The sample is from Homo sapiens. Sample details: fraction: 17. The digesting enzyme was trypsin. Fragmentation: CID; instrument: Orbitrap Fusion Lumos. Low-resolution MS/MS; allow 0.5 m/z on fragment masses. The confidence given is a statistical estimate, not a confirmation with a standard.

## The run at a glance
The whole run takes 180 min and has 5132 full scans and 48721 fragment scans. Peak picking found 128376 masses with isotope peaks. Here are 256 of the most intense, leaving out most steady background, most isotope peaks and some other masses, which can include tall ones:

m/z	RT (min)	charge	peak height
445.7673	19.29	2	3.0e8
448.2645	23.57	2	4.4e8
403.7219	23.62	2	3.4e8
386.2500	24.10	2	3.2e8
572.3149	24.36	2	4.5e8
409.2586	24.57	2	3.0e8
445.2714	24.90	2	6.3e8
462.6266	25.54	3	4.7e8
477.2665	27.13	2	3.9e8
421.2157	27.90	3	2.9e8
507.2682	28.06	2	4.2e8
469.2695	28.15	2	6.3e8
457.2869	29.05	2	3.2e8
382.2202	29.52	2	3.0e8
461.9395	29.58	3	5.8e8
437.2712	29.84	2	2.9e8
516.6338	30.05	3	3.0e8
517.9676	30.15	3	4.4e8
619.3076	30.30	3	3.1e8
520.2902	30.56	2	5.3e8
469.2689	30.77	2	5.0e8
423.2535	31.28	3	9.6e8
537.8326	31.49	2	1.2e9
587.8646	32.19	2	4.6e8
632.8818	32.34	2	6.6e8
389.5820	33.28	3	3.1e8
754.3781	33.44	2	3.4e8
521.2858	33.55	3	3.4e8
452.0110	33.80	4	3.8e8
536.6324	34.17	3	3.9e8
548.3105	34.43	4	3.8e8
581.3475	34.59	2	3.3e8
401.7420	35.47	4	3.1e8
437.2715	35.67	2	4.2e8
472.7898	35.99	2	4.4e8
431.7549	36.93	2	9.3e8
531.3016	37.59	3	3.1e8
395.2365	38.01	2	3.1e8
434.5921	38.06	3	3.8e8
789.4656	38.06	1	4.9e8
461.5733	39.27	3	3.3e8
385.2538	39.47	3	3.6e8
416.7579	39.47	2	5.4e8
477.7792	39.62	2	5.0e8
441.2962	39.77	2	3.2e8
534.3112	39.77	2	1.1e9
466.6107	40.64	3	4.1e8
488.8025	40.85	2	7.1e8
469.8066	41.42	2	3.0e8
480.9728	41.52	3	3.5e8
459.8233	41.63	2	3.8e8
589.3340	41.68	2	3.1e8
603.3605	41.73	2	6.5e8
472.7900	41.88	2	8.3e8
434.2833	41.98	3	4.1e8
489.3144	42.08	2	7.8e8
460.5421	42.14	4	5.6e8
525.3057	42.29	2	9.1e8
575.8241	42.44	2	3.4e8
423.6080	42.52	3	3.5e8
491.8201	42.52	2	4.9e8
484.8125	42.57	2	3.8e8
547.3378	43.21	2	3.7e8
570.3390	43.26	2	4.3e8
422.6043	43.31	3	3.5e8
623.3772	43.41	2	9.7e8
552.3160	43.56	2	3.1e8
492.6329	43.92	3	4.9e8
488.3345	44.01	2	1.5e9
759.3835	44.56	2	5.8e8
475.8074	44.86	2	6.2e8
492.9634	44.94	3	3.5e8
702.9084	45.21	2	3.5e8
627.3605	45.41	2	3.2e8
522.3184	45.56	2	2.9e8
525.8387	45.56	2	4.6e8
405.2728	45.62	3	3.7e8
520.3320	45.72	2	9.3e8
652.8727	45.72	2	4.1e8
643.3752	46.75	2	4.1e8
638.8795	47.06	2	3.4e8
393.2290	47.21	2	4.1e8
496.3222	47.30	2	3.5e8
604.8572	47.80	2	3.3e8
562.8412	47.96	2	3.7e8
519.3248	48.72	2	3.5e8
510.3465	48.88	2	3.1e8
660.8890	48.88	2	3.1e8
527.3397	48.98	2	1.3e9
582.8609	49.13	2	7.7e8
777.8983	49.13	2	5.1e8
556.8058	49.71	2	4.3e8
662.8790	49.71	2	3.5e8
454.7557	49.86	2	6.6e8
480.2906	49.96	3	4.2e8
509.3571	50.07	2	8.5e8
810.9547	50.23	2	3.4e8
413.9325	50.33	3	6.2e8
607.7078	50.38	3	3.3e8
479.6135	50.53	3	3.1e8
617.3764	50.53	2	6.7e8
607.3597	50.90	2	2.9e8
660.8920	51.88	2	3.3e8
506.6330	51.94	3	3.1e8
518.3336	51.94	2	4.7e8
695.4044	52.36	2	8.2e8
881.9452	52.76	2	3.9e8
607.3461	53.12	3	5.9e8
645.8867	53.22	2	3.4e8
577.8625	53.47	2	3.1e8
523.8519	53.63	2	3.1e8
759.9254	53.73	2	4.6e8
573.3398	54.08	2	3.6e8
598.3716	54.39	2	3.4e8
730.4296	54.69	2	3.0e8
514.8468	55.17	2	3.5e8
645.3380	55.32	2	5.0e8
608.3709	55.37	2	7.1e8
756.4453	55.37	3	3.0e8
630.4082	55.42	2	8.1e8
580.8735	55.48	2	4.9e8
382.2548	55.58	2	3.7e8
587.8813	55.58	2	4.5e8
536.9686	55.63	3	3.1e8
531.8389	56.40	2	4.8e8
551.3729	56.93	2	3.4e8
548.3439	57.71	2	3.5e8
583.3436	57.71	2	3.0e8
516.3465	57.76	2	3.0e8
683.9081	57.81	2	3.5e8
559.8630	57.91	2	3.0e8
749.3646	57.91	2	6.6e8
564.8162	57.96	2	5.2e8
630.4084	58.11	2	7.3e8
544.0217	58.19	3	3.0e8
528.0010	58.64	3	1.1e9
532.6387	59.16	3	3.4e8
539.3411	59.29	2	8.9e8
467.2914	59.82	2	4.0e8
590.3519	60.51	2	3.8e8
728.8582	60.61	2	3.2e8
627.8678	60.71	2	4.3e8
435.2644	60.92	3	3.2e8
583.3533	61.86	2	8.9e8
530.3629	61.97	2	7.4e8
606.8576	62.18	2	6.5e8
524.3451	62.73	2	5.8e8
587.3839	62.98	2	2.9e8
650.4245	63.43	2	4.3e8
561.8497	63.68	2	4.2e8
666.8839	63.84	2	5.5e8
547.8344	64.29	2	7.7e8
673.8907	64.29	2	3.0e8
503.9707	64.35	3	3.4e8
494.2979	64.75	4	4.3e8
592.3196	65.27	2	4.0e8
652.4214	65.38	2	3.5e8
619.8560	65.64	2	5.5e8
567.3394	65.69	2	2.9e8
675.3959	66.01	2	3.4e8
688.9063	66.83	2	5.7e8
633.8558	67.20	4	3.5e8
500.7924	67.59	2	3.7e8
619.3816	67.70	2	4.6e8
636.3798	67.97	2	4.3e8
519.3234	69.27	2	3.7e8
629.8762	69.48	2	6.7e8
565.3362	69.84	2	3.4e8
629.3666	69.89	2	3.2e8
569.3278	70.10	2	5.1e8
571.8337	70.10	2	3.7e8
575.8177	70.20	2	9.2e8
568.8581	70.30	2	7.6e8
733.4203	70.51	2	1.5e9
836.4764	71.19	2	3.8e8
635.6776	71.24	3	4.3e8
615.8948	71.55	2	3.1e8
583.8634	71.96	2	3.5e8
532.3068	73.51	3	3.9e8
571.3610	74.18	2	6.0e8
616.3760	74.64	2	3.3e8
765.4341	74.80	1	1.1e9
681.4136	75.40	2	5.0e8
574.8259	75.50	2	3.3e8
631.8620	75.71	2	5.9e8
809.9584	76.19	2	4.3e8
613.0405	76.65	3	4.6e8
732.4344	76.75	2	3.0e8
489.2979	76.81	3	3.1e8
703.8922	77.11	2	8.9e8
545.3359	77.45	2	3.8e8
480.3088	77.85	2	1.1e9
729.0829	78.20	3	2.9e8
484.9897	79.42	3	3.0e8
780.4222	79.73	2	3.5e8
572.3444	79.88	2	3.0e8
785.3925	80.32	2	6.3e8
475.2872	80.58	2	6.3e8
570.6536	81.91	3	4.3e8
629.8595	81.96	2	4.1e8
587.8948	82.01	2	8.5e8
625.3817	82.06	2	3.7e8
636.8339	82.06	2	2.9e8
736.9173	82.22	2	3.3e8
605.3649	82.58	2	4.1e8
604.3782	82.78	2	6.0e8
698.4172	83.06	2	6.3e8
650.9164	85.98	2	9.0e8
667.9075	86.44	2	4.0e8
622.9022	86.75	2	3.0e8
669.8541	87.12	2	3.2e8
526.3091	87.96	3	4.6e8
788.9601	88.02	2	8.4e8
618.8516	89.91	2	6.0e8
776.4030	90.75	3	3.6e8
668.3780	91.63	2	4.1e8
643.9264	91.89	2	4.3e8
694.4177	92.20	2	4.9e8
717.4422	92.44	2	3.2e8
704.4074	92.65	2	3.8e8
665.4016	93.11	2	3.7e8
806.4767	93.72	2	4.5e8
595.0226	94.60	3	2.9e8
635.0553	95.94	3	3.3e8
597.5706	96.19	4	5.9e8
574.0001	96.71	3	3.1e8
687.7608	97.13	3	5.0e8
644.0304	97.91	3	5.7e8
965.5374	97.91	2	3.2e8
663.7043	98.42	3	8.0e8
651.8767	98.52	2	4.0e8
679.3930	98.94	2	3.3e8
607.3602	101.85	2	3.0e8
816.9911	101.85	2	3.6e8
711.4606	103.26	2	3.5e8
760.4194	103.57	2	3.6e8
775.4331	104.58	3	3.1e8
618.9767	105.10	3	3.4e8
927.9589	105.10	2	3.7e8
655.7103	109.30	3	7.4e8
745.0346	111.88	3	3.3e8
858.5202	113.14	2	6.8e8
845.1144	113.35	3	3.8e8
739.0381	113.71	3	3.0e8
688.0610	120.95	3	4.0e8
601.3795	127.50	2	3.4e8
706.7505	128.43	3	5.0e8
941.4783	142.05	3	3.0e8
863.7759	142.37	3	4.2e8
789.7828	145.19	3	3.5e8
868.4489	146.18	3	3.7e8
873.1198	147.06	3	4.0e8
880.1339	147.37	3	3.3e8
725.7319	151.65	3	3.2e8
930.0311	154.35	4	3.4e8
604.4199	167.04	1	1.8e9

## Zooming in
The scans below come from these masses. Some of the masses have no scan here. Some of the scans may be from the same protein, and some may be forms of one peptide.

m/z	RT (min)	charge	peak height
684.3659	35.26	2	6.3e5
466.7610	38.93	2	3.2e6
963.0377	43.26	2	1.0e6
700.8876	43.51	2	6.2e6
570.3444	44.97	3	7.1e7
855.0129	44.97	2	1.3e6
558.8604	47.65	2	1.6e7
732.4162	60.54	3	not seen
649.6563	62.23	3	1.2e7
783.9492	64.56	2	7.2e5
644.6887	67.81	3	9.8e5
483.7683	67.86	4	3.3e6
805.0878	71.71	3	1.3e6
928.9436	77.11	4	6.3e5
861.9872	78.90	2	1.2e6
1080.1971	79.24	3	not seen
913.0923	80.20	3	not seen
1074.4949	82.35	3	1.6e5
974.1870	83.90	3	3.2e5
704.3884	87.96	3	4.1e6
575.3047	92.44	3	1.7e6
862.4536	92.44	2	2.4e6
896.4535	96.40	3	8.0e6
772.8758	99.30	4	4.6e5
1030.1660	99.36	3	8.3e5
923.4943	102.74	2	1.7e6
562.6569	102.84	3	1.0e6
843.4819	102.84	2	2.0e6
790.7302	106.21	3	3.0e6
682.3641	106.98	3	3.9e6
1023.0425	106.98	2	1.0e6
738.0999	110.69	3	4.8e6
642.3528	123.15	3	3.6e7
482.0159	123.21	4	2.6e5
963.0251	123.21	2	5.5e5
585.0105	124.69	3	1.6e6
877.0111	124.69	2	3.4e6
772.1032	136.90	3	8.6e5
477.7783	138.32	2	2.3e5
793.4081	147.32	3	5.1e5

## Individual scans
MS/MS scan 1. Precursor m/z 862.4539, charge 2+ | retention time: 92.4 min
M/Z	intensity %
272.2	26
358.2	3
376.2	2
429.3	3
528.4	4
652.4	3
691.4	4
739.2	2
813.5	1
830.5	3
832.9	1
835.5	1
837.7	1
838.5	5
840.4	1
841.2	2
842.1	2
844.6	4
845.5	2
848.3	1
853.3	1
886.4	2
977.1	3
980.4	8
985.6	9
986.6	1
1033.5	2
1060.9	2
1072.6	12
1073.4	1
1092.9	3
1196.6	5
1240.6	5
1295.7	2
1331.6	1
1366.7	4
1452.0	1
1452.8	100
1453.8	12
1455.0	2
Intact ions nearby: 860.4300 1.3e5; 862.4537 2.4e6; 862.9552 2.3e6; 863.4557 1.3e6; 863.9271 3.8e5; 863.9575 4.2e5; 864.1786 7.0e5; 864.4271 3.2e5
Matched peaks: 1452.8 -> b11 | 272.2 -> y2 | 1453.8 -> b11 M+1 | 1072.6 -> b7 | 985.6 -> b6 | 1240.6 -> b9 | 838.5 -> b5 | 1196.6 -> y10 | 691.4 -> b4 | 528.4 -> b3 | 1366.7 -> y12 | 652.4 -> y6 | 358.2 -> b1 | 429.3 -> b2 | 1295.7 -> y11 | 1073.4 -> b7 M+1 | 986.6 -> b6 M+1
Peptide call: [TMT6plex]-QAVYFFSPAPDPR - 99%

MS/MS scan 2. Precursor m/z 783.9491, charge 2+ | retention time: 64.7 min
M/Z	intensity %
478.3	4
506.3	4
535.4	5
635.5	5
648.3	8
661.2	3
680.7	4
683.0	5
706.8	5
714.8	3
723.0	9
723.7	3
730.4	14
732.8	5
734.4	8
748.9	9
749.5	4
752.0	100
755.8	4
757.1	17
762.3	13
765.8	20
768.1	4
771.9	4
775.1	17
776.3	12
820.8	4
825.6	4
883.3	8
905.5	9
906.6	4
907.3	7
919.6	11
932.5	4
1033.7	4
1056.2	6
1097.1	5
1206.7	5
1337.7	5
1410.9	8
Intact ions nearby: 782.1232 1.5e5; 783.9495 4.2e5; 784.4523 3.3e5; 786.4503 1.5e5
Matched peaks: 775.1 -> precursor-H2O++ | 776.3 -> b6 | 919.6 -> y8 | 734.4 -> y5 | 648.3 -> b4 | 535.4 -> b3 | 1206.7 -> y11 | 635.5 -> y4 | 932.5 -> b8 | 1033.7 -> b9
Peptide call: [TMT6plex]-MSSLGAGVTSAK[TMT6plex] - 99%

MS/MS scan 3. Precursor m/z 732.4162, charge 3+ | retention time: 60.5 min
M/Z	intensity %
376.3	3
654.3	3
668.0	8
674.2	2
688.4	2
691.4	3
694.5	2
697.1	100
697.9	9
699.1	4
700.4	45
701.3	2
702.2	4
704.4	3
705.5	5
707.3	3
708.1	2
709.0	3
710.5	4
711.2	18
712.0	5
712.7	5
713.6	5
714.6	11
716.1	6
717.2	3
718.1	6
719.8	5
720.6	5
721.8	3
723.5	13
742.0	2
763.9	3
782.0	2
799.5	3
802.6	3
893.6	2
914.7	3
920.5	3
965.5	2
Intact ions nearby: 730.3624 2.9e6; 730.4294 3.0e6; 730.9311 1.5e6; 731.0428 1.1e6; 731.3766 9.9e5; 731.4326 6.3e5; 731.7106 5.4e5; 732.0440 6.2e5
Matched peaks: none
Peptide call: no confident match

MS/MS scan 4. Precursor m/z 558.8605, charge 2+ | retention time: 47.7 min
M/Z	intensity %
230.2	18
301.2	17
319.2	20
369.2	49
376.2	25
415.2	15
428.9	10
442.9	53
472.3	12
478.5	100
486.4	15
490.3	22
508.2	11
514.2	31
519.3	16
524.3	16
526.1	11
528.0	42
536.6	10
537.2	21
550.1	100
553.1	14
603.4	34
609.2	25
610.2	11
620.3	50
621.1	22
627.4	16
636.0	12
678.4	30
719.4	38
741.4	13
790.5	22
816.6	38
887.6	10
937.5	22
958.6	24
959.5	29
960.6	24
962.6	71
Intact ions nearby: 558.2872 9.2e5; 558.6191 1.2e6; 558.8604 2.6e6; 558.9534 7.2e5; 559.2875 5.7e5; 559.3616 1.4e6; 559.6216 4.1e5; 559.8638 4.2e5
Matched peaks: 550.1 -> precursor-H2O++ | 816.6 -> y6 | 603.4 -> y3 | 514.2 -> b4 | 609.2 -> b5-H2O | 376.2 -> y1 | 490.3 -> y2 | 301.2 -> b1 | 627.4 -> b5 | 415.2 -> b3 | 741.4 -> b6 | 472.3 -> y2-H2O | 610.2 -> b5-H2O M+1
Peptide call: [TMT6plex]-AGGVLNK[TMT6plex] - 98%

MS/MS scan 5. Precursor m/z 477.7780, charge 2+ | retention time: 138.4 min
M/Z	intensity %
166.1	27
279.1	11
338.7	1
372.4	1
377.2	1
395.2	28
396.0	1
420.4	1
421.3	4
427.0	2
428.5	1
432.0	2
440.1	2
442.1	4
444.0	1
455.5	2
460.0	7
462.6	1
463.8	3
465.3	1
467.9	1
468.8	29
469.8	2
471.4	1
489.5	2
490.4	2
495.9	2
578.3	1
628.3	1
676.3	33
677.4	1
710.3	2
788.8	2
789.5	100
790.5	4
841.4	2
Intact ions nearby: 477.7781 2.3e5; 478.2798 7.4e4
Matched peaks: none
Peptide call: unidentified

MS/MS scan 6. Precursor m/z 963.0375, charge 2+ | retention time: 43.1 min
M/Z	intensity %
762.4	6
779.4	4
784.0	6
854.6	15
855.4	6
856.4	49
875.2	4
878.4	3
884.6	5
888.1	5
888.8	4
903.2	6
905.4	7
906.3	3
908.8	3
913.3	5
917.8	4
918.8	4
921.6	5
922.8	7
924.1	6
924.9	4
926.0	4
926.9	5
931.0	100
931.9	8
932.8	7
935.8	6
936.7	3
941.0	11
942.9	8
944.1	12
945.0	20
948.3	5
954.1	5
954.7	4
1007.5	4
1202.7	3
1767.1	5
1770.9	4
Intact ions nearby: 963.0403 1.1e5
Matched peaks: 784.0 -> y12++ | 762.4 -> y5 | 954.1 -> precursor-H2O++ | 1007.5 -> b7 | 779.4 -> b5 | 878.4 -> b6
Peptide call: [TMT6plex]-ETGYVVERPSTTK[TMT6plex] - 90%

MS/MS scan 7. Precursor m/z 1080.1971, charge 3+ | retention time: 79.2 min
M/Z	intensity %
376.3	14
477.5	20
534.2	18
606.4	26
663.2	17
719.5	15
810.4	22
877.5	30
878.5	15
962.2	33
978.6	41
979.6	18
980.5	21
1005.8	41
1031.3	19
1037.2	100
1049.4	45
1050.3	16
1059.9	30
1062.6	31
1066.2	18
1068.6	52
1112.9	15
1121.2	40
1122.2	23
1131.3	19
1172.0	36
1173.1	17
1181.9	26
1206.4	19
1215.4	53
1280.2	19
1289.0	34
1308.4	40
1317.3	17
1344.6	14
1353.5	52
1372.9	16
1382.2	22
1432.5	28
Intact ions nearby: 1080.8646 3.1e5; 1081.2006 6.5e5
Matched peaks: none
Peptide call: no reliable match

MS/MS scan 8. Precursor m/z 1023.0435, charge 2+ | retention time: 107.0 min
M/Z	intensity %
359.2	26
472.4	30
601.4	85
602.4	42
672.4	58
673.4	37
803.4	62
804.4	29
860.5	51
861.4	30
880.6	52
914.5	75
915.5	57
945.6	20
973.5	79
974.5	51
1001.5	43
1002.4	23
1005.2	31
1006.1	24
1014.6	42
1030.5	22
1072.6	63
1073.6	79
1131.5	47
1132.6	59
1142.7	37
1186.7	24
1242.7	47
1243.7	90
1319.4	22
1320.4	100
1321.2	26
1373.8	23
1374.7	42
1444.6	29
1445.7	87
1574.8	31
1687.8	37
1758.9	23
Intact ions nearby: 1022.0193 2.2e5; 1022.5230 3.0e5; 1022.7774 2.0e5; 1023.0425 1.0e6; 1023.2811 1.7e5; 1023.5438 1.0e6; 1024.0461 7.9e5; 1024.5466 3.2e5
Matched peaks: 601.4 -> y5 or b3 | 973.5 -> b7 | 914.5 -> y8 | 1072.6 -> y10 | 803.4 -> b5 | 672.4 -> b4 | 974.5 -> b7 M+1 | 860.5 -> b6 | 1242.7 -> y12 | 1131.5 -> b9 | 861.4 -> b6 M+1 | 472.4 -> b2 | 1444.6 -> y14 or b12 | 804.4 -> b5 M+1 | 359.2 -> b1 | 1373.8 -> y13 | 1030.5 -> b8 | 945.6 -> a7
Peptide call: [TMT6plex]-ELEAMGLGTPSEAIEIR - 99%

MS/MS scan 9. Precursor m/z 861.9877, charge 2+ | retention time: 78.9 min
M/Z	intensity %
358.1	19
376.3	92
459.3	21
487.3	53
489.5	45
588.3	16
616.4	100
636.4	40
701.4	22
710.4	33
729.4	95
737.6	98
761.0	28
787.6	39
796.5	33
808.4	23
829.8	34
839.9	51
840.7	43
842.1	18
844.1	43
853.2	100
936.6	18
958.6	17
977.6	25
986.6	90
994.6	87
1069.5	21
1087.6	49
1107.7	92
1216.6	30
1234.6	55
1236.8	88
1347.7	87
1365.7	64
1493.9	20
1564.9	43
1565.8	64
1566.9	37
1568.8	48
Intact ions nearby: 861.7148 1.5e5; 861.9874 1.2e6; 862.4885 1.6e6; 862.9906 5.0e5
Matched peaks: 616.4 -> b3 | 853.2 -> precursor-H2O++ | 737.6 -> y4 | 729.4 -> b4 | 376.3 -> y1 | 1107.7 -> y7 | 986.6 -> b6 | 1236.8 -> y8 | 1347.7 -> b9 | 994.6 -> y6 | 1365.7 -> y9 | 1234.6 -> b8 | 487.3 -> b2 | 1087.6 -> b7 | 489.5 -> y2 | 636.4 -> y3 | 1216.6 -> b8-H2O | 977.6 -> y6-NH3 | 701.4 -> a4 | 459.3 -> a2 | 1069.5 -> b7-H2O | 358.1 -> b1 | 958.6 -> a6 | 588.3 -> a3
Peptide call: [TMT6plex]-QEEIQETFIK[TMT6plex] - 99%

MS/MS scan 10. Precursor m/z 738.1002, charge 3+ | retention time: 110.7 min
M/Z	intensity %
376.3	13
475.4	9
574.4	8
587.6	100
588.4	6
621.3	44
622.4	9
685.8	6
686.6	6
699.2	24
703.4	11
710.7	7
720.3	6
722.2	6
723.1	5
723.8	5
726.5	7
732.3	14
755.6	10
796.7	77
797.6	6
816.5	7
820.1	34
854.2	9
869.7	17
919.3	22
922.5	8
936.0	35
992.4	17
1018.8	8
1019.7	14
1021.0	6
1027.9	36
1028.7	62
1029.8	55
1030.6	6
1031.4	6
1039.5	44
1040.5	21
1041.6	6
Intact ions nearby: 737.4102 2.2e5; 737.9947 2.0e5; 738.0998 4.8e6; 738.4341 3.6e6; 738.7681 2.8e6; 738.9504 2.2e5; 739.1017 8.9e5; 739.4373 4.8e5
Matched peaks: 587.6 -> y6++ | 796.7 -> y10++ | 1039.5 -> b7 | 621.3 -> b3 | 936.0 -> y12++ | 820.1 -> b10++ | 699.2 -> b8++ | 919.3 -> b12++ | 1040.5 -> b7 M+1 | 869.7 -> b11++ | 732.3 -> precursor-H2O+++ | 376.3 -> y1 | 703.4 -> y4 | 755.6 -> b9++ | 475.4 -> y2 | 622.4 -> b3 M+1 | 854.2 -> y11++ | 574.4 -> y3 | 816.5 -> y5
Peptide call: [TMT6plex]-LYDTAMDK[TMT6plex]LEVVK[TMT6plex] - 99%

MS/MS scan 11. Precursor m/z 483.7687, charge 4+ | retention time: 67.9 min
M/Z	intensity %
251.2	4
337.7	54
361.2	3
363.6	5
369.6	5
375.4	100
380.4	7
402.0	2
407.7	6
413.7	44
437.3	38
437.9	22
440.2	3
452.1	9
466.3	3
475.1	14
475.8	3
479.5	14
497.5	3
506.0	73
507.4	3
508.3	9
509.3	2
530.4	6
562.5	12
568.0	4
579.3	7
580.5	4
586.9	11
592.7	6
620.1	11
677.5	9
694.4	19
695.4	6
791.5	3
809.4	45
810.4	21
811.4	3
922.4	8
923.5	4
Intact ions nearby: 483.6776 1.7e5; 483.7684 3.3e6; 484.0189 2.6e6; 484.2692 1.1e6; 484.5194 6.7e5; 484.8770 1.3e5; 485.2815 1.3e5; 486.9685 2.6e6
Matched peaks: 375.4 -> y7+++ | 506.0 -> y6++ | 337.7 -> y6+++ | 809.4 -> b5 | 413.7 -> y8+++ | 437.3 -> y5++ | 810.4 -> b5 M+1 | 694.4 -> b4 | 479.5 -> precursor-H2O++++ | 562.5 -> y7++ | 586.9 -> b11+++ | 620.1 -> y8++ | 508.3 -> b2 | 677.5 -> y9++ | 452.1 -> y9+++ | 922.4 -> b6 | 380.4 -> y4++ | 579.3 -> b3 | 695.4 -> b4 M+1 | 530.4 -> b7++ | 923.5 -> b6 M+1 | 361.2 -> b1 | 791.5 -> b5-H2O | 509.3 -> b2 M+1
Peptide call: [TMT6plex]-MFADDLHNLNK[TMT6plex]R - 99%

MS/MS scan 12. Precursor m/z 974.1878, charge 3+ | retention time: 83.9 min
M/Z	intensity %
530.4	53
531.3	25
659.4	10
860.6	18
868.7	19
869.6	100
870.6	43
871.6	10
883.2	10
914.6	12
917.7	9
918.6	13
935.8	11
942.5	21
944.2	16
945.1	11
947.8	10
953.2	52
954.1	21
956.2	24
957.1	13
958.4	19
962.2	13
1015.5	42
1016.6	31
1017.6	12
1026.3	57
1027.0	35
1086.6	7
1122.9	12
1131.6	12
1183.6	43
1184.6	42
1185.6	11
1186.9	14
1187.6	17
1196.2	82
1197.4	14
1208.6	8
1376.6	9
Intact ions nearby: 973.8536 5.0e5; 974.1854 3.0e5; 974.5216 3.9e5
Matched peaks: 869.6 -> y6 | 1026.3 -> b19++ | 530.4 -> y3 | 953.2 -> y17++ | 1183.6 -> b10 | 870.6 -> y6 M+1 | 1015.5 -> b8 | 1016.6 -> b8 M+1 | 531.3 -> y3 M+1 | 944.2 -> y17-H2O++ | 1186.9 -> b22-H2O++ | 914.6 -> b7 | 659.4 -> y4
Peptide call: [TMT6plex]-NALGNQSTPAPPTGEVADTPLEPGK[TMT6plex] isolated at M+1 - 70%; [TMT6plex]-NALGN[Deamidated]QSTPAPPTGEVADTPLEPGK[TMT6plex] - 15%
The 1 Da shift has two readings: isotope or deamidation.

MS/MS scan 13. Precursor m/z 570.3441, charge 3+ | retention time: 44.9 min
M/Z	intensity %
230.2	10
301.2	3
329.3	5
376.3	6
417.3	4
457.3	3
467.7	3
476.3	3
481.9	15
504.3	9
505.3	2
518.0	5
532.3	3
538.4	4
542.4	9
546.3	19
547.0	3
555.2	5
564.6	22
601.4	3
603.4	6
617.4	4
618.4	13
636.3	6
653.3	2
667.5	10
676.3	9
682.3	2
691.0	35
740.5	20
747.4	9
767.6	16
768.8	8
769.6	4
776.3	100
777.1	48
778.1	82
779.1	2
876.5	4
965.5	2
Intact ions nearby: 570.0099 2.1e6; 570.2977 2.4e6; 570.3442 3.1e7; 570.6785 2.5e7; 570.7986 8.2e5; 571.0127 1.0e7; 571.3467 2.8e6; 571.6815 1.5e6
Matched peaks: 691.0 -> y7++ | 564.6 -> precursor-H2O+++ | 546.3 -> b5++ | 481.9 -> b4++ | 618.4 -> y3 | 667.5 -> b7++ | 504.3 -> y2 | 747.4 -> y4 | 603.4 -> b6++ | 376.3 -> y1 | 329.3 -> b1 | 617.4 -> y6++ | 417.3 -> b3++ | 876.5 -> y5 | 301.2 -> a1 | 476.3 -> b2 | 601.4 -> y3-NH3 | 505.3 -> y2 M+1
Peptide call: [TMT6plex]-VFK[TMT6plex]EENQK[TMT6plex] - 99%

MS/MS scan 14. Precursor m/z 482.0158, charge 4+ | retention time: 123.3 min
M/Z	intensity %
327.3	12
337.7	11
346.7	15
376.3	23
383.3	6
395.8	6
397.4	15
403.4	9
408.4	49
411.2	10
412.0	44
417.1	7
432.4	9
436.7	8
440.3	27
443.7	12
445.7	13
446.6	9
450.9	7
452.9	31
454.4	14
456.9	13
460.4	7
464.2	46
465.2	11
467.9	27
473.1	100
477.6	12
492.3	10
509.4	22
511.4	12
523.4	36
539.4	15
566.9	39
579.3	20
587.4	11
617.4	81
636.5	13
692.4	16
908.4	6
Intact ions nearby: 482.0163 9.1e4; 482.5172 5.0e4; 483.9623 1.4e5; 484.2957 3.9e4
Matched peaks: 617.4 -> y8++ | 464.2 -> a2 | 412.0 -> y8+++ | 566.9 -> y7++ | 452.9 -> y5++ | 376.3 -> y1 | 509.4 -> y6++ | 579.3 -> b3 | 692.4 -> b4 | 539.4 -> y2 | 511.4 -> b7++ | 477.6 -> precursor-H2O++++ | 492.3 -> b2 | 403.4 -> y4++ | 908.4 -> b6
Peptide call: [TMT6plex]-FDSLTDLVEHYK[TMT6plex] - 99%

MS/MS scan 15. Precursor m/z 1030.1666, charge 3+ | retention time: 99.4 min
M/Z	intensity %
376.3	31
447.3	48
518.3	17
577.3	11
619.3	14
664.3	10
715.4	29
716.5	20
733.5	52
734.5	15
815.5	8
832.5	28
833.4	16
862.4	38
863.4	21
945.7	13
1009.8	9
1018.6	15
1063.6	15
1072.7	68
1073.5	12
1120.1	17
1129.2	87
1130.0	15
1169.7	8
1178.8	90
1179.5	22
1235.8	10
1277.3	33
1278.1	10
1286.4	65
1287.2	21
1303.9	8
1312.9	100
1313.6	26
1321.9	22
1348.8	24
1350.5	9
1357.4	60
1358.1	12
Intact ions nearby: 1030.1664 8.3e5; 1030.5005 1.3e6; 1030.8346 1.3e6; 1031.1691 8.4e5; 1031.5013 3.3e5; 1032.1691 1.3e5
Matched peaks: 1178.8 -> b20++ | 1129.2 -> b19++ | 1072.7 -> b18++ | 1286.4 -> b22++ | 1357.4 -> b24++ | 733.5 -> y5 | 447.3 -> y2 | 862.4 -> b6 | 1277.3 -> b22-H2O++ | 376.3 -> y1 | 715.4 -> y5-H2O | 832.5 -> y6 | 1321.9 -> b23++ | 863.4 -> b6 M+1 | 1120.1 -> b19-H2O++ | 518.3 -> y3 | 833.4 -> y6 M+1 | 1063.6 -> b18-H2O++ | 734.5 -> y5 M+1 | 619.3 -> y4 | 945.7 -> y7 | 577.3 -> b3 | 1235.8 -> b21++ | 664.3 -> b4 | 1350.5 -> b11 | 1169.7 -> b20-H2O++ | 815.5 -> y6-NH3
Peptide call: [TMT6plex]-MSESPTPC[Carbamidomethyl]SGSSFEETEALVNTAAK[TMT6plex] - 90%

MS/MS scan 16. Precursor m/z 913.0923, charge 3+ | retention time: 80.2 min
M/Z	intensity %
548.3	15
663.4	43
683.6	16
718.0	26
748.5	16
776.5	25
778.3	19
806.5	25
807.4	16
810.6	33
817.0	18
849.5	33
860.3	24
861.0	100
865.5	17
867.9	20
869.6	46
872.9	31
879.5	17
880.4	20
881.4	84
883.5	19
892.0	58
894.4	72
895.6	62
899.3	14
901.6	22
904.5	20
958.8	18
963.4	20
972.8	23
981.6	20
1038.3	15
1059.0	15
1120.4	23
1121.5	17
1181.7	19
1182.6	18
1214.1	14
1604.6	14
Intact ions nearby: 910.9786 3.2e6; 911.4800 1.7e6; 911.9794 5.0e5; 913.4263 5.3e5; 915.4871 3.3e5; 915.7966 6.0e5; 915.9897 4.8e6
Matched peaks: 663.4 -> y4 | 776.5 -> y5 | 806.5 -> b5 | 981.6 -> b14++ | 1181.7 -> b18++ | 778.3 -> y11++ | 879.5 -> a6 | 807.4 -> b5 M+1 | 1038.3 -> b15++ | 548.3 -> y3 | 1604.6 -> b11
Peptide call: [TMT6plex]-VQEGYTC[Carbamidomethyl]DC[Carbamidomethyl]FDGYHLDTAK[TMT6plex] - 90%

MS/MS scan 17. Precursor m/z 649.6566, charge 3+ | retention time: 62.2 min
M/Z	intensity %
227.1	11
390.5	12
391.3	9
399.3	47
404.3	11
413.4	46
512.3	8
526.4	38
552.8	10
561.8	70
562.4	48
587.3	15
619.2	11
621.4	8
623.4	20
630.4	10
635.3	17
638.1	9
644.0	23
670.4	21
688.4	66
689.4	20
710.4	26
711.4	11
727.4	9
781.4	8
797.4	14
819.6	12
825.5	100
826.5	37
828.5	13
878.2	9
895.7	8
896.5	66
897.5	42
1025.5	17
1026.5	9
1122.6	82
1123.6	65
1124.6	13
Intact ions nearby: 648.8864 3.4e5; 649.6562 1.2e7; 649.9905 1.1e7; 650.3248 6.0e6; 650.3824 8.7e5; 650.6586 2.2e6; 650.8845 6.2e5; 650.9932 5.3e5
Matched peaks: 825.5 -> b5 | 1122.6 -> y9 | 561.8 -> y9++ | 688.4 -> b4 | 896.5 -> y7 | 1123.6 -> y9 M+1 | 413.4 -> b5++ | 897.5 -> y7 M+1 | 526.4 -> b7++ | 826.5 -> b5 M+1 | 710.4 -> y6 | 644.0 -> precursor-H2O+++ | 670.4 -> b4-H2O | 689.4 -> b4 M+1 | 623.4 -> y5 | 1025.5 -> y8 | 587.3 -> b3 | 797.4 -> a5 | 828.5 -> b12-H2O++ | 711.4 -> y6 M+1 | 619.2 -> b8++ | 630.4 -> y10++ | 552.8 -> y9-H2O++ | 727.4 -> b10-H2O++ | 1026.5 -> y8 M+1 | 878.2 -> b13-H2O++ | 621.4 -> y10-H2O++
Peptide call: [TMT6plex]-ENNTHPEWSFTTVR - 99%

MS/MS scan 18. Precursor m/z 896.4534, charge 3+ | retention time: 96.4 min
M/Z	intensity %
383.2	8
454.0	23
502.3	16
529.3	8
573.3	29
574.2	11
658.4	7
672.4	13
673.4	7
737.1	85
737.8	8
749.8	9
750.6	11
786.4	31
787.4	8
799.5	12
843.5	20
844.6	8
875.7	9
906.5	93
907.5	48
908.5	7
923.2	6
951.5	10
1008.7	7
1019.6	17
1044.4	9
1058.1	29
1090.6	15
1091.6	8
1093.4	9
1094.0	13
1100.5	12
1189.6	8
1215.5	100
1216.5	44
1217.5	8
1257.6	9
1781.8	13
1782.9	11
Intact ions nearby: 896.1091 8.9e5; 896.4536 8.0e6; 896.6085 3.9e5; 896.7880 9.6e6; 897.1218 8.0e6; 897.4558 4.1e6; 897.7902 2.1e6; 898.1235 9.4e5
Matched peaks: 1215.5 -> b10 | 906.5 -> y8 | 737.1 -> y14++ | 907.5 -> y8 M+1 | 1216.5 -> b10 M+1 | 786.4 -> b6 | 1058.1 -> b19++ | 573.3 -> y5 | 454.0 -> y8++ | 843.5 -> b7 | 1019.6 -> y9 | 502.3 -> y4 | 1090.6 -> y10 | 1781.8 -> b16 | 1094.0 -> b20++ | 672.4 -> y6 | 799.5 -> b14++ | 1100.5 -> b9 | 1782.9 -> b16 M+1 | 574.2 -> y5 M+1 | 951.5 -> y18++ | 749.8 -> b13++ | 1257.6 -> b23++ | 1189.6 -> y11 | 529.3 -> b3 | 844.6 -> b7 M+1 | 787.4 -> b6 M+1 | 1091.6 -> y10 M+1 | 1008.7 -> b18++ | 673.4 -> y6 M+1 | 658.4 -> b4 | 923.2 -> y17++
Peptide call: [TMT6plex]-ALDEGAGPC[Carbamidomethyl]DPGEVALPHVAPMVR - 99%

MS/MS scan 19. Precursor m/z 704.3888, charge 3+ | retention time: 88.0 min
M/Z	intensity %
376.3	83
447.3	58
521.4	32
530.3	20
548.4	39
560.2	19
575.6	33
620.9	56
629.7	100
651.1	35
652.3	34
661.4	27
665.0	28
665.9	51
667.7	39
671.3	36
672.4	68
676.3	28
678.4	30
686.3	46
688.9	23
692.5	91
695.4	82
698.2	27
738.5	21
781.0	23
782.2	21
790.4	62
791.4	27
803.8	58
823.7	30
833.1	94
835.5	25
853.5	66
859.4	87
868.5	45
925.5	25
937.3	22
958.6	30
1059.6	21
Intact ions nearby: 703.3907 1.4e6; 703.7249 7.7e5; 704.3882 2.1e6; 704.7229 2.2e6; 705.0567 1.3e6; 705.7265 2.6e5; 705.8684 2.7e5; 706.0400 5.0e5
Matched peaks: 629.7 -> b10++ | 833.1 -> b13++ | 376.3 -> y1 | 853.5 -> y5 | 790.4 -> b5 | 447.3 -> y2 | 620.9 -> b10-H2O++ | 868.5 -> b14++ | 548.4 -> y3 | 521.4 -> b8-H2O++ | 958.6 -> b7 | 678.4 -> b11-H2O++ | 676.3 -> b4 | 791.4 -> b5 M+1 | 661.4 -> y10++ | 835.5 -> y5-H2O | 738.5 -> y4 | 1059.6 -> b8 | 782.2 -> b12++ | 530.3 -> b8++ or y3-H2O
Peptide call: [TMT6plex]-AVIYNPATQADW[Trp->Kynurenin]TAK[TMT6plex] - 90%

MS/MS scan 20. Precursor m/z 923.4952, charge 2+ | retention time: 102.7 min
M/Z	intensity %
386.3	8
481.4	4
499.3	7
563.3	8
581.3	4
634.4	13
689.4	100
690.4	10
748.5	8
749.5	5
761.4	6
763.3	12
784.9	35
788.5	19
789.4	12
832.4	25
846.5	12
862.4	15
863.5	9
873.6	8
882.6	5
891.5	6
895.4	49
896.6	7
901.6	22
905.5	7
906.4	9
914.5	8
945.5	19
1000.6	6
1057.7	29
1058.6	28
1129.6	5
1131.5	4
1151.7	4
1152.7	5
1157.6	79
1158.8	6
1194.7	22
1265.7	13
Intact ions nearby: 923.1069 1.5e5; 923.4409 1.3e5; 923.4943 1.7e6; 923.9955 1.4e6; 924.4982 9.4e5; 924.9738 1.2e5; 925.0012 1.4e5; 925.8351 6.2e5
Matched peaks: 689.4 -> y7 | 1157.6 -> b9 | 1057.7 -> y11 | 1194.7 -> y12 | 901.6 -> y9 | 788.5 -> y8 | 945.5 -> b7 | 634.4 -> b4-H2O | 1265.7 -> y13 | 789.4 -> b5 | 846.5 -> b6 | 690.4 -> y7 M+1 | 563.3 -> b3-H2O | 914.5 -> precursor-H2O++ | 1000.6 -> y10 | 761.4 -> a5 | 1158.8 -> b9 M+1 | 1129.6 -> a9 | 581.3 -> b3
Peptide call: [TMT6plex]-LC[Trioxidation]SAHGVLVPGGFGVR - 40%

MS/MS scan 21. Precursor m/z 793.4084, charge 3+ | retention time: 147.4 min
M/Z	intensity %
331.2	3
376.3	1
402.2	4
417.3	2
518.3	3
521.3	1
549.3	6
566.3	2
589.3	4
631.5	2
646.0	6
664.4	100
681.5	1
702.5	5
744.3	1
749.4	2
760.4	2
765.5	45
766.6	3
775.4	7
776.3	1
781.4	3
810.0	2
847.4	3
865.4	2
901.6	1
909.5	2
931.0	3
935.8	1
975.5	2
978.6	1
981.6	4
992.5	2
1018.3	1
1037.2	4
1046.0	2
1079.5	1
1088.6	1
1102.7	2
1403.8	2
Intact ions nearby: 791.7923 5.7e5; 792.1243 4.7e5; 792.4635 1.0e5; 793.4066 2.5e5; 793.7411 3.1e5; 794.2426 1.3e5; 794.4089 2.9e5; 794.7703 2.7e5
Matched peaks: 646.0 -> b8++ | 702.5 -> b9++ | 981.6 -> b14++ | 589.3 -> b7++ | 1037.2 -> b15-H2O++ | 847.4 -> y7 | 931.0 -> b13++ | 518.3 -> y4 | 1102.7 -> b16++ | 1046.0 -> b15++ | 810.0 -> b11++ | 1403.8 -> b9 | 1088.6 -> y9
Peptide call: [TMT6plex]-DLQWEM[Oxidation]ELLQSELTELR - 90%

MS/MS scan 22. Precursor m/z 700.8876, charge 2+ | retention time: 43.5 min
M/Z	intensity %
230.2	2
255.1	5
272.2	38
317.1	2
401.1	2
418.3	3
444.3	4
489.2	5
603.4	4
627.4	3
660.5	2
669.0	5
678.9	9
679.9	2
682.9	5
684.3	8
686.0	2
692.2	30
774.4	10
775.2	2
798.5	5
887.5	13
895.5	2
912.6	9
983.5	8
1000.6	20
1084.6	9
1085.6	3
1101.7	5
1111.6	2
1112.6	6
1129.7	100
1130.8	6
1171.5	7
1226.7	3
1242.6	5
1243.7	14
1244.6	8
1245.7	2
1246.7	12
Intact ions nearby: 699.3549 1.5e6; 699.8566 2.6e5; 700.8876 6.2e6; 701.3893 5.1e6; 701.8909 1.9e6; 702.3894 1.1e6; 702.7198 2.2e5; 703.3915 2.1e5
Matched peaks: 1129.7 -> b9 | 272.2 -> y2 | 692.2 -> precursor-H2O++ | 1000.6 -> b8 | 887.5 -> b7 | 774.4 -> b6 | 1084.6 -> y10 | 912.6 -> y8 | 1112.6 -> b9-NH3 | 1130.8 -> b9 M+1 | 1101.7 -> a9 | 255.1 -> y2-NH3 | 798.5 -> y7 | 489.2 -> b3 | 603.4 -> b4 | 627.4 -> y5 | 1226.7 -> b10 | 1085.6 -> y10 M+1 | 418.3 -> b2 | 1111.6 -> b9-H2O | 317.1 -> b1 | 660.5 -> b5 | 895.5 -> y8-NH3 | 401.1 -> y3
Peptide call: [TMT6plex]-STANGNLLEPR - 99%

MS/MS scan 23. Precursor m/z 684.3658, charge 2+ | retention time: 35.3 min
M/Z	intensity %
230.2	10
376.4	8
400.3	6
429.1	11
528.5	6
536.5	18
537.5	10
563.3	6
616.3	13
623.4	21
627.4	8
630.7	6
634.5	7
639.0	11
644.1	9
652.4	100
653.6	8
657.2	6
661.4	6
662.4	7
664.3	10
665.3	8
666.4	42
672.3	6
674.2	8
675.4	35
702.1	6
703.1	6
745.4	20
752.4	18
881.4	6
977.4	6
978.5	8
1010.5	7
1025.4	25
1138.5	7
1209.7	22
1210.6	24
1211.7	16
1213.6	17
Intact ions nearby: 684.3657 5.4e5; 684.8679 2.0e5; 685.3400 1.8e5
Matched peaks: 675.4 -> precursor-H2O++ | 1025.4 -> y7 | 623.4 -> y3 | 745.4 -> b5 | 752.4 -> y4 | 616.3 -> b4 | 376.4 -> y1 | 881.4 -> y5 | 400.3 -> b2
Peptide call: [TMT6plex]-LGSEESC[Carbamidomethyl]K[TMT6plex] - 99%

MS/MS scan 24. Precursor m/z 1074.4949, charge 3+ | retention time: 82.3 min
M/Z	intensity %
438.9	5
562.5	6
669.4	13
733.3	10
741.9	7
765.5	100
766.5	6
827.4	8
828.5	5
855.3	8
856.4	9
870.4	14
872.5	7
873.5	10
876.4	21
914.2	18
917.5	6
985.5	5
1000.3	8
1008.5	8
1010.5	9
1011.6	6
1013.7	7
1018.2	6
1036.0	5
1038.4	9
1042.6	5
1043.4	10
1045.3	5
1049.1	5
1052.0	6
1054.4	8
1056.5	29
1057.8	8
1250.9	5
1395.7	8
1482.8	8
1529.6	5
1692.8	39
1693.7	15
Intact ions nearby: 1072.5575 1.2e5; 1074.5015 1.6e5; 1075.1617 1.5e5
Matched peaks: 765.5 -> y13++ | 1692.8 -> b14 | 1056.5 -> y9-H2O | 876.4 -> y7 | 914.2 -> y16++ | 1693.7 -> b14 M+1 | 870.4 -> y15++ | 1008.5 -> b7 | 1482.8 -> b12 | 1395.7 -> b11 | 741.9 -> b12++ | 438.9 -> y7++ | 1529.6 -> y13
Peptide call: [TMT6plex]-YSLADQTSGDQSPLPPC[Carbamidomethyl]TPTPPC[Carbamidomethyl]AEM[Oxidation]R - 60%

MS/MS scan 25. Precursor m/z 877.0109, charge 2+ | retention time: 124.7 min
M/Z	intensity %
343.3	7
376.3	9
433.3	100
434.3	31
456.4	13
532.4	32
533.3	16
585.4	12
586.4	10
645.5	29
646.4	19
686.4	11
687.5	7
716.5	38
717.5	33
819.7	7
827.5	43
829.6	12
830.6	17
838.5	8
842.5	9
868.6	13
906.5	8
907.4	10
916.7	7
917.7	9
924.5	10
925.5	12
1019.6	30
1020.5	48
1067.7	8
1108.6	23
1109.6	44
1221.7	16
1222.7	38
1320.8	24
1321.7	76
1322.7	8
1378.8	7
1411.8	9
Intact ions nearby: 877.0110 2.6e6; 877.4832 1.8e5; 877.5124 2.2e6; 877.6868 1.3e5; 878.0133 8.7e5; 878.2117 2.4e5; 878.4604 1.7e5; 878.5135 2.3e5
Matched peaks: 433.3 -> y2 | 716.5 -> y5 | 532.4 -> y3 | 434.3 -> y2 M+1 | 1019.6 -> b7-H2O | 645.5 -> y4 | 1320.8 -> b10 | 1108.6 -> b8 | 1221.7 -> b9 | 456.4 -> b2 | 829.6 -> y6 | 585.4 -> b3 | 686.4 -> b4 | 924.5 -> b6 | 376.3 -> y1 | 906.5 -> b6-H2O | 1067.7 -> y8 | 916.7 -> y7 | 343.3 -> b1
Peptide call: [TMT6plex]-LLETC[Trioxidation]SIALVGK[TMT6plex] - 90%

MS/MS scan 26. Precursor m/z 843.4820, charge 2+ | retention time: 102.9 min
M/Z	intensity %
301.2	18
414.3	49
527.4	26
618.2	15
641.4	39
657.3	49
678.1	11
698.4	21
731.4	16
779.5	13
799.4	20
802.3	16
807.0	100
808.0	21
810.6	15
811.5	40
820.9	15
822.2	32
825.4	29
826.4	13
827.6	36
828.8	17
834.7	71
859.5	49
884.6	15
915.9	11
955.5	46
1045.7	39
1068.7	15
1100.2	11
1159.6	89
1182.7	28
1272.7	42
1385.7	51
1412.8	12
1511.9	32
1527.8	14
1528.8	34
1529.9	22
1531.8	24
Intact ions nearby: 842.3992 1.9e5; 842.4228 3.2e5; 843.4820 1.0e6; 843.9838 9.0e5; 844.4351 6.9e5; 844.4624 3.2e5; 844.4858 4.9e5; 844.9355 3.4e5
Matched peaks: 1159.6 -> y11 | 834.7 -> precursor-H2O++ | 1385.7 -> y13 | 859.5 -> y8 | 414.3 -> b2 | 955.5 -> b8 | 1272.7 -> y12 | 1045.7 -> y10 | 641.4 -> b4 | 827.6 -> b6 | 1511.9 -> b13 | 1182.7 -> b10 | 527.4 -> b3 | 698.4 -> b5 | 799.4 -> a6 | 301.2 -> b1 | 828.8 -> b6 M+1 | 731.4 -> y6 | 802.3 -> y7 | 1068.7 -> b9 | 810.6 -> b6-NH3 | 884.6 -> b7 | 618.2 -> y5 | 1412.8 -> b12
Peptide call: [TMT6plex]-ALLNGEGAINMVVR - 99%

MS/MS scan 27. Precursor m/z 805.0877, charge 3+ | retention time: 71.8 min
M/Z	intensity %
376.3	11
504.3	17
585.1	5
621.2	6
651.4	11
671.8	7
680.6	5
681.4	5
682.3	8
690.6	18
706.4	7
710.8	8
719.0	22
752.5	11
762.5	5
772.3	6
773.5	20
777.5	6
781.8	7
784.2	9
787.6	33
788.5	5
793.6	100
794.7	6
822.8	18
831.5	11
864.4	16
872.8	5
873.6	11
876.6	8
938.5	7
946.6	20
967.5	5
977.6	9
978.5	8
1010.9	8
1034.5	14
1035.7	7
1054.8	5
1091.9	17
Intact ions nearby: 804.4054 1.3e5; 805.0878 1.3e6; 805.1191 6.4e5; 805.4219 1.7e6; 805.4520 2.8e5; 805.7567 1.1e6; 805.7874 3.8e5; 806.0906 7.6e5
Matched peaks: 719.0 -> y11++ | 946.6 -> b17-H2O++ | 690.6 -> y10++ | 504.3 -> y2 | 1034.5 -> b9 | 651.4 -> y3 | 752.5 -> y4 | 376.3 -> y1 | 831.5 -> b15++ | 977.6 -> b8 | 876.6 -> b7 | 1035.7 -> b9 M+1 | 681.4 -> y10-H2O++ | 967.5 -> y6 | 762.5 -> b6 | 872.8 -> b16-H2O++
Peptide call: [TMT6plex]-GVFAGTNTGPNNSNTTFQK[TMT6plex] - 99%

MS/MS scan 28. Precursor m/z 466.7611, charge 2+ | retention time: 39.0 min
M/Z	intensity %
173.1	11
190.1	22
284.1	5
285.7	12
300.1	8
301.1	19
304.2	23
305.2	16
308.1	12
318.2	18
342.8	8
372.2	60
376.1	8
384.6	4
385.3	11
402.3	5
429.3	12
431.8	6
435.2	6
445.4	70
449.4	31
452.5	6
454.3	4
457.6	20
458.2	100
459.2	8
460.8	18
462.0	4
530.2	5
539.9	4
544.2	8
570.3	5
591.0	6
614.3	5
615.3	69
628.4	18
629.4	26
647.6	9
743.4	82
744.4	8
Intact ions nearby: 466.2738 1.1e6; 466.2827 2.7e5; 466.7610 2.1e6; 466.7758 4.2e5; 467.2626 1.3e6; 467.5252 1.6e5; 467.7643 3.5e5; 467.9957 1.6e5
Matched peaks: none
Peptide call: unassigned

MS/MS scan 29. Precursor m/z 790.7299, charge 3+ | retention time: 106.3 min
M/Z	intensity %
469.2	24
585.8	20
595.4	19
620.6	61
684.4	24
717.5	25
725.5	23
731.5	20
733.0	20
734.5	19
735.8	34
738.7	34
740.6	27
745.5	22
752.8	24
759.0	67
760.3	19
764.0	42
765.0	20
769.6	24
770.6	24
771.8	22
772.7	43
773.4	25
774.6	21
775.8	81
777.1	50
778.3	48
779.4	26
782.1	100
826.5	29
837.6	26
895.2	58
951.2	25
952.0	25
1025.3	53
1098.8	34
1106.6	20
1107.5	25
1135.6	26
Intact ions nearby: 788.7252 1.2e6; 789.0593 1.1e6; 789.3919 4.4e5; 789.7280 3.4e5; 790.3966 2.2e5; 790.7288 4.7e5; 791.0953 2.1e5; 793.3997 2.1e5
Matched peaks: 620.6 -> b10-H2O++ | 895.2 -> b15++ | 1025.3 -> b17++ | 772.7 -> y14++ or b13++ | 764.0 -> b13-H2O++ or y14-H2O++ | 1098.8 -> b18++ | 826.5 -> y6 or b5 | 837.6 -> b14++ | 469.2 -> y3 | 585.8 -> b9++
Peptide call: [TMT6plex]-QQLQVTGDASESAEDIFFR - 60%

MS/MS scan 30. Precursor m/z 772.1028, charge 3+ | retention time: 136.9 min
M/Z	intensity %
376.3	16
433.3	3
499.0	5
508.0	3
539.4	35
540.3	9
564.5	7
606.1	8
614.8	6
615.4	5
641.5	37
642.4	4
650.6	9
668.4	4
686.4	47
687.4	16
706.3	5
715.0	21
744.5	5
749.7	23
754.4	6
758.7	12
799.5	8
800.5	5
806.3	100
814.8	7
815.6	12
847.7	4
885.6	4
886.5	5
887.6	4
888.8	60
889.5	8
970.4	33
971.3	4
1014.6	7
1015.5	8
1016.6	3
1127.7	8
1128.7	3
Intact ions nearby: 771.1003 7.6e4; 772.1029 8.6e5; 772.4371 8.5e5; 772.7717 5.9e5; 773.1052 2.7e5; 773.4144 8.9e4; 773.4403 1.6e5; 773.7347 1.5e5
Matched peaks: 806.3 -> b14-H2O++ | 888.8 -> b15++ | 686.4 -> y3 | 641.5 -> b11-H2O++ | 539.4 -> y2 | 970.4 -> b16++ | 749.7 -> b13-H2O++ or y11-NH3++ | 715.0 -> b12++ | 687.4 -> y3 M+1 | 376.3 -> y1 | 758.7 -> b13++ | 650.6 -> b11++ or y9++ | 540.3 -> y2 M+1 | 606.1 -> b10-H2O++ | 1015.5 -> y6 | 799.5 -> y4 | 1127.7 -> b9 | 1014.6 -> b8 | 564.5 -> b9++ | 614.8 -> b10++ | 886.5 -> y5 | 499.0 -> b8-H2O++ | 668.4 -> y3-H2O | 887.6 -> y5 M+1 | 885.6 -> y14-H2O++ | 1128.7 -> b9 M+1 | 1016.6 -> y6 M+1 | 508.0 -> b8++
Peptide call: [TMT6plex]-APESVSTIITAESIFYK[TMT6plex] - 99%

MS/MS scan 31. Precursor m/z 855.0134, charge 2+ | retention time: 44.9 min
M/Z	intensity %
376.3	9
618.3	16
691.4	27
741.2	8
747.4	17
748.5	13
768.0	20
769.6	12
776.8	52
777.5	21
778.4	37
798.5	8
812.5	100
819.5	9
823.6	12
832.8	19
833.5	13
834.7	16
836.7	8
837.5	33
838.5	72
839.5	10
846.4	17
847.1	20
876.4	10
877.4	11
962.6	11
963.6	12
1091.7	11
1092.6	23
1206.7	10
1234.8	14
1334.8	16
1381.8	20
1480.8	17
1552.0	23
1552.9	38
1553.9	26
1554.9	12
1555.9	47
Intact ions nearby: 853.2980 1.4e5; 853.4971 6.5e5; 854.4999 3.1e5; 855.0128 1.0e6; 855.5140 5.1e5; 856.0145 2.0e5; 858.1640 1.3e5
The same neutral mass as scan 13, in a different charge state and at about the same time. The peaks in common include that scan's y1, y3, y4 and y5.
Matched peaks: 747.4 -> y4 | 618.3 -> y3 | 962.6 -> b4 | 1091.7 -> b5 | 876.4 -> y5 | 376.3 -> y1
Peptide call: [TMT6plex]-VFK[TMT6plex]EENQK[TMT6plex] - 90%

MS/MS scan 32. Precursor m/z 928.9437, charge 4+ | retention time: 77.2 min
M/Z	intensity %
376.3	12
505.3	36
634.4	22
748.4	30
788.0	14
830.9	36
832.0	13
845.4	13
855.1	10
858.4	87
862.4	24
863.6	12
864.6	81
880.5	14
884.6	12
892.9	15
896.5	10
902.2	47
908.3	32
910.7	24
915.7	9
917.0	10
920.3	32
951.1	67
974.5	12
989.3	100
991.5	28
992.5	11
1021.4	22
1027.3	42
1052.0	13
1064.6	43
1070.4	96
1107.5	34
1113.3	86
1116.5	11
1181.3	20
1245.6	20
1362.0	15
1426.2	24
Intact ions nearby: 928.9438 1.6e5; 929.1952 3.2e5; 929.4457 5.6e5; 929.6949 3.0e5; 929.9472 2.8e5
Matched peaks: 989.3 -> b21+++ | 1070.4 -> b23+++ | 1113.3 -> b24+++ | 864.6 -> b18+++ | 951.1 -> b20+++ | 1027.3 -> b22+++ | 830.9 -> b17+++ | 505.3 -> y2 | 908.3 -> b19+++ | 748.4 -> y4 | 991.5 -> y6 | 1426.2 -> b20++ | 862.4 -> y5 | 634.4 -> y3 | 1245.6 -> b17++ | 1181.3 -> b16++ | 1362.0 -> b19++ | 788.0 -> b16+++ | 880.5 -> b11++ | 1052.0 -> b14++ | 845.4 -> y5-NH3 | 974.5 -> y6-NH3 | 376.3 -> y1 | 992.5 -> y6 M+1 | 1116.5 -> b15++
Peptide call: [TMT6plex]-WTHDK[TMT6plex]YQGDGIVEDEEETMENNEEK[TMT6plex] - 99%

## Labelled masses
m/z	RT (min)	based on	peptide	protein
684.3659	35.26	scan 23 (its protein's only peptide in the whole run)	[TMT6plex]-LGSEESC[Carbamidomethyl]K[TMT6plex]	DSTYK (rests on one peptide)
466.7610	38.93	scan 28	not assigned	-
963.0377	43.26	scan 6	[TMT6plex]-ETGYVVERPSTTK[TMT6plex]	BCLAF1
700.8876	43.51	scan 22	[TMT6plex]-STANGNLLEPR	POM121 (or a close relative)
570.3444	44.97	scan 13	[TMT6plex]-VFK[TMT6plex]EENQK[TMT6plex]	BCLAF1
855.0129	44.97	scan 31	[TMT6plex]-VFK[TMT6plex]EENQK[TMT6plex]	BCLAF1
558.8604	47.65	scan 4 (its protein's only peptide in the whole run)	[TMT6plex]-AGGVLNK[TMT6plex]	NYAP1 (rests on one peptide)
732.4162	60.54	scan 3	not assigned	-
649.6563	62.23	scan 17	[TMT6plex]-ENNTHPEWSFTTVR	STK26
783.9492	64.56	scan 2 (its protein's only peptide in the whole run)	[TMT6plex]-MSSLGAGVTSAK[TMT6plex]	JARID2 (rests on one peptide)
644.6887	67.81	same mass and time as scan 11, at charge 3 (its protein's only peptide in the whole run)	[TMT6plex]-MFADDLHNLNK[TMT6plex]R	MRPL51 (rests on one peptide)
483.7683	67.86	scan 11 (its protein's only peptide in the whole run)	[TMT6plex]-MFADDLHNLNK[TMT6plex]R	MRPL51 (rests on one peptide)
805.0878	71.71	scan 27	[TMT6plex]-GVFAGTNTGPNNSNTTFQK[TMT6plex]	BCLAF1
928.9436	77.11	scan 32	[TMT6plex]-WTHDK[TMT6plex]YQGDGIVEDEEETMENNEEK[TMT6plex]	BCLAF1
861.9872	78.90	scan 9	[TMT6plex]-QEEIQETFIK[TMT6plex]	DMXL1
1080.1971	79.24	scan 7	not assigned	-
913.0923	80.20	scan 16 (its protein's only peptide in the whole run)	[TMT6plex]-VQEGYTC[Carbamidomethyl]DC[Carbamidomethyl]FDGYHLDTAK[TMT6plex]	LTBP1 (rests on one peptide)
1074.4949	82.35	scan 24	[TMT6plex]-YSLADQTSGDQSPLPPC[Carbamidomethyl]TPTPPC[Carbamidomethyl]AEM[Oxidation]R (uncertain)	PTPN11, if the peptide is right
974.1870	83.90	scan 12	[TMT6plex]-NALGNQSTPAPPTGEVADTPLEPGK[TMT6plex] isolated at M+1 (uncertain)	TACC2
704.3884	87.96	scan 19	[TMT6plex]-AVIYNPATQADW[Trp->Kynurenin]TAK[TMT6plex]	MYH10
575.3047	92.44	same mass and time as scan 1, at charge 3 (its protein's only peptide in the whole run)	[TMT6plex]-QAVYFFSPAPDPR	PRMT7 (rests on one peptide)
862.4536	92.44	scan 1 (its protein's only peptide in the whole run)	[TMT6plex]-QAVYFFSPAPDPR	PRMT7 (rests on one peptide)
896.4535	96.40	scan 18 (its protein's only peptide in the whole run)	[TMT6plex]-ALDEGAGPC[Carbamidomethyl]DPGEVALPHVAPMVR	SH2D3A (rests on one peptide)
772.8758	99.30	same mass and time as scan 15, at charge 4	[TMT6plex]-MSESPTPC[Carbamidomethyl]SGSSFEETEALVNTAAK[TMT6plex]	TACC2
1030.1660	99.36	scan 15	[TMT6plex]-MSESPTPC[Carbamidomethyl]SGSSFEETEALVNTAAK[TMT6plex]	TACC2
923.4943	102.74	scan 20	[TMT6plex]-LC[Trioxidation]SAHGVLVPGGFGVR (only a guess)	CTPS1, if the peptide is right
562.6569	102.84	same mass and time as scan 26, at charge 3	[TMT6plex]-ALLNGEGAINMVVR	DLG5
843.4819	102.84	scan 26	[TMT6plex]-ALLNGEGAINMVVR	DLG5
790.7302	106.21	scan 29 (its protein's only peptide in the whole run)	[TMT6plex]-QQLQVTGDASESAEDIFFR (uncertain)	CACTIN, if the peptide is right (rests on one peptide)
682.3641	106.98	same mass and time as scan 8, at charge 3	[TMT6plex]-ELEAMGLGTPSEAIEIR	a variant or close relative of TACC2
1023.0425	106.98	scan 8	[TMT6plex]-ELEAMGLGTPSEAIEIR	a variant or close relative of TACC2
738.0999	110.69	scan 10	[TMT6plex]-LYDTAMDK[TMT6plex]LEVVK[TMT6plex]	DLG5
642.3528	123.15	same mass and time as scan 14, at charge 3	[TMT6plex]-FDSLTDLVEHYK[TMT6plex]	PTPN11
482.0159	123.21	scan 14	[TMT6plex]-FDSLTDLVEHYK[TMT6plex]	PTPN11
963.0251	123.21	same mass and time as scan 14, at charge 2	[TMT6plex]-FDSLTDLVEHYK[TMT6plex]	PTPN11
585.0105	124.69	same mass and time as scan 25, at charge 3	[TMT6plex]-LLETC[Trioxidation]SIALVGK[TMT6plex]	CTPS1
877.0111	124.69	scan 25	[TMT6plex]-LLETC[Trioxidation]SIALVGK[TMT6plex]	CTPS1
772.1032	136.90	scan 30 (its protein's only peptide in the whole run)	[TMT6plex]-APESVSTIITAESIFYK[TMT6plex]	GATAD1 (rests on one peptide)
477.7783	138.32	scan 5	not assigned	-
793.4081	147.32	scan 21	[TMT6plex]-DLQWEM[Oxidation]ELLQSELTELR	DLG5

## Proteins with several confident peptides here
- Scans 6, 13, 27, 31 and 32: 4 peptides of Bcl-2-associated transcription factor 1 (BCLAF1, Q9NYF8). These scans cover residues 463-475, 674-681, 810-828 and 887-911 of its 920 residues.
- Scans 8, 12 and 15: 3 peptides of Transforming acidic coiled-coil-containing protein 2 (TACC2, O95359) or of its close relatives.
- Scans 10, 21 and 26: 3 peptides of Disks large homolog 5 (DLG5, Q8TDM6). These scans cover residues 302-314, 392-408 and 694-707 of its 1919 residues.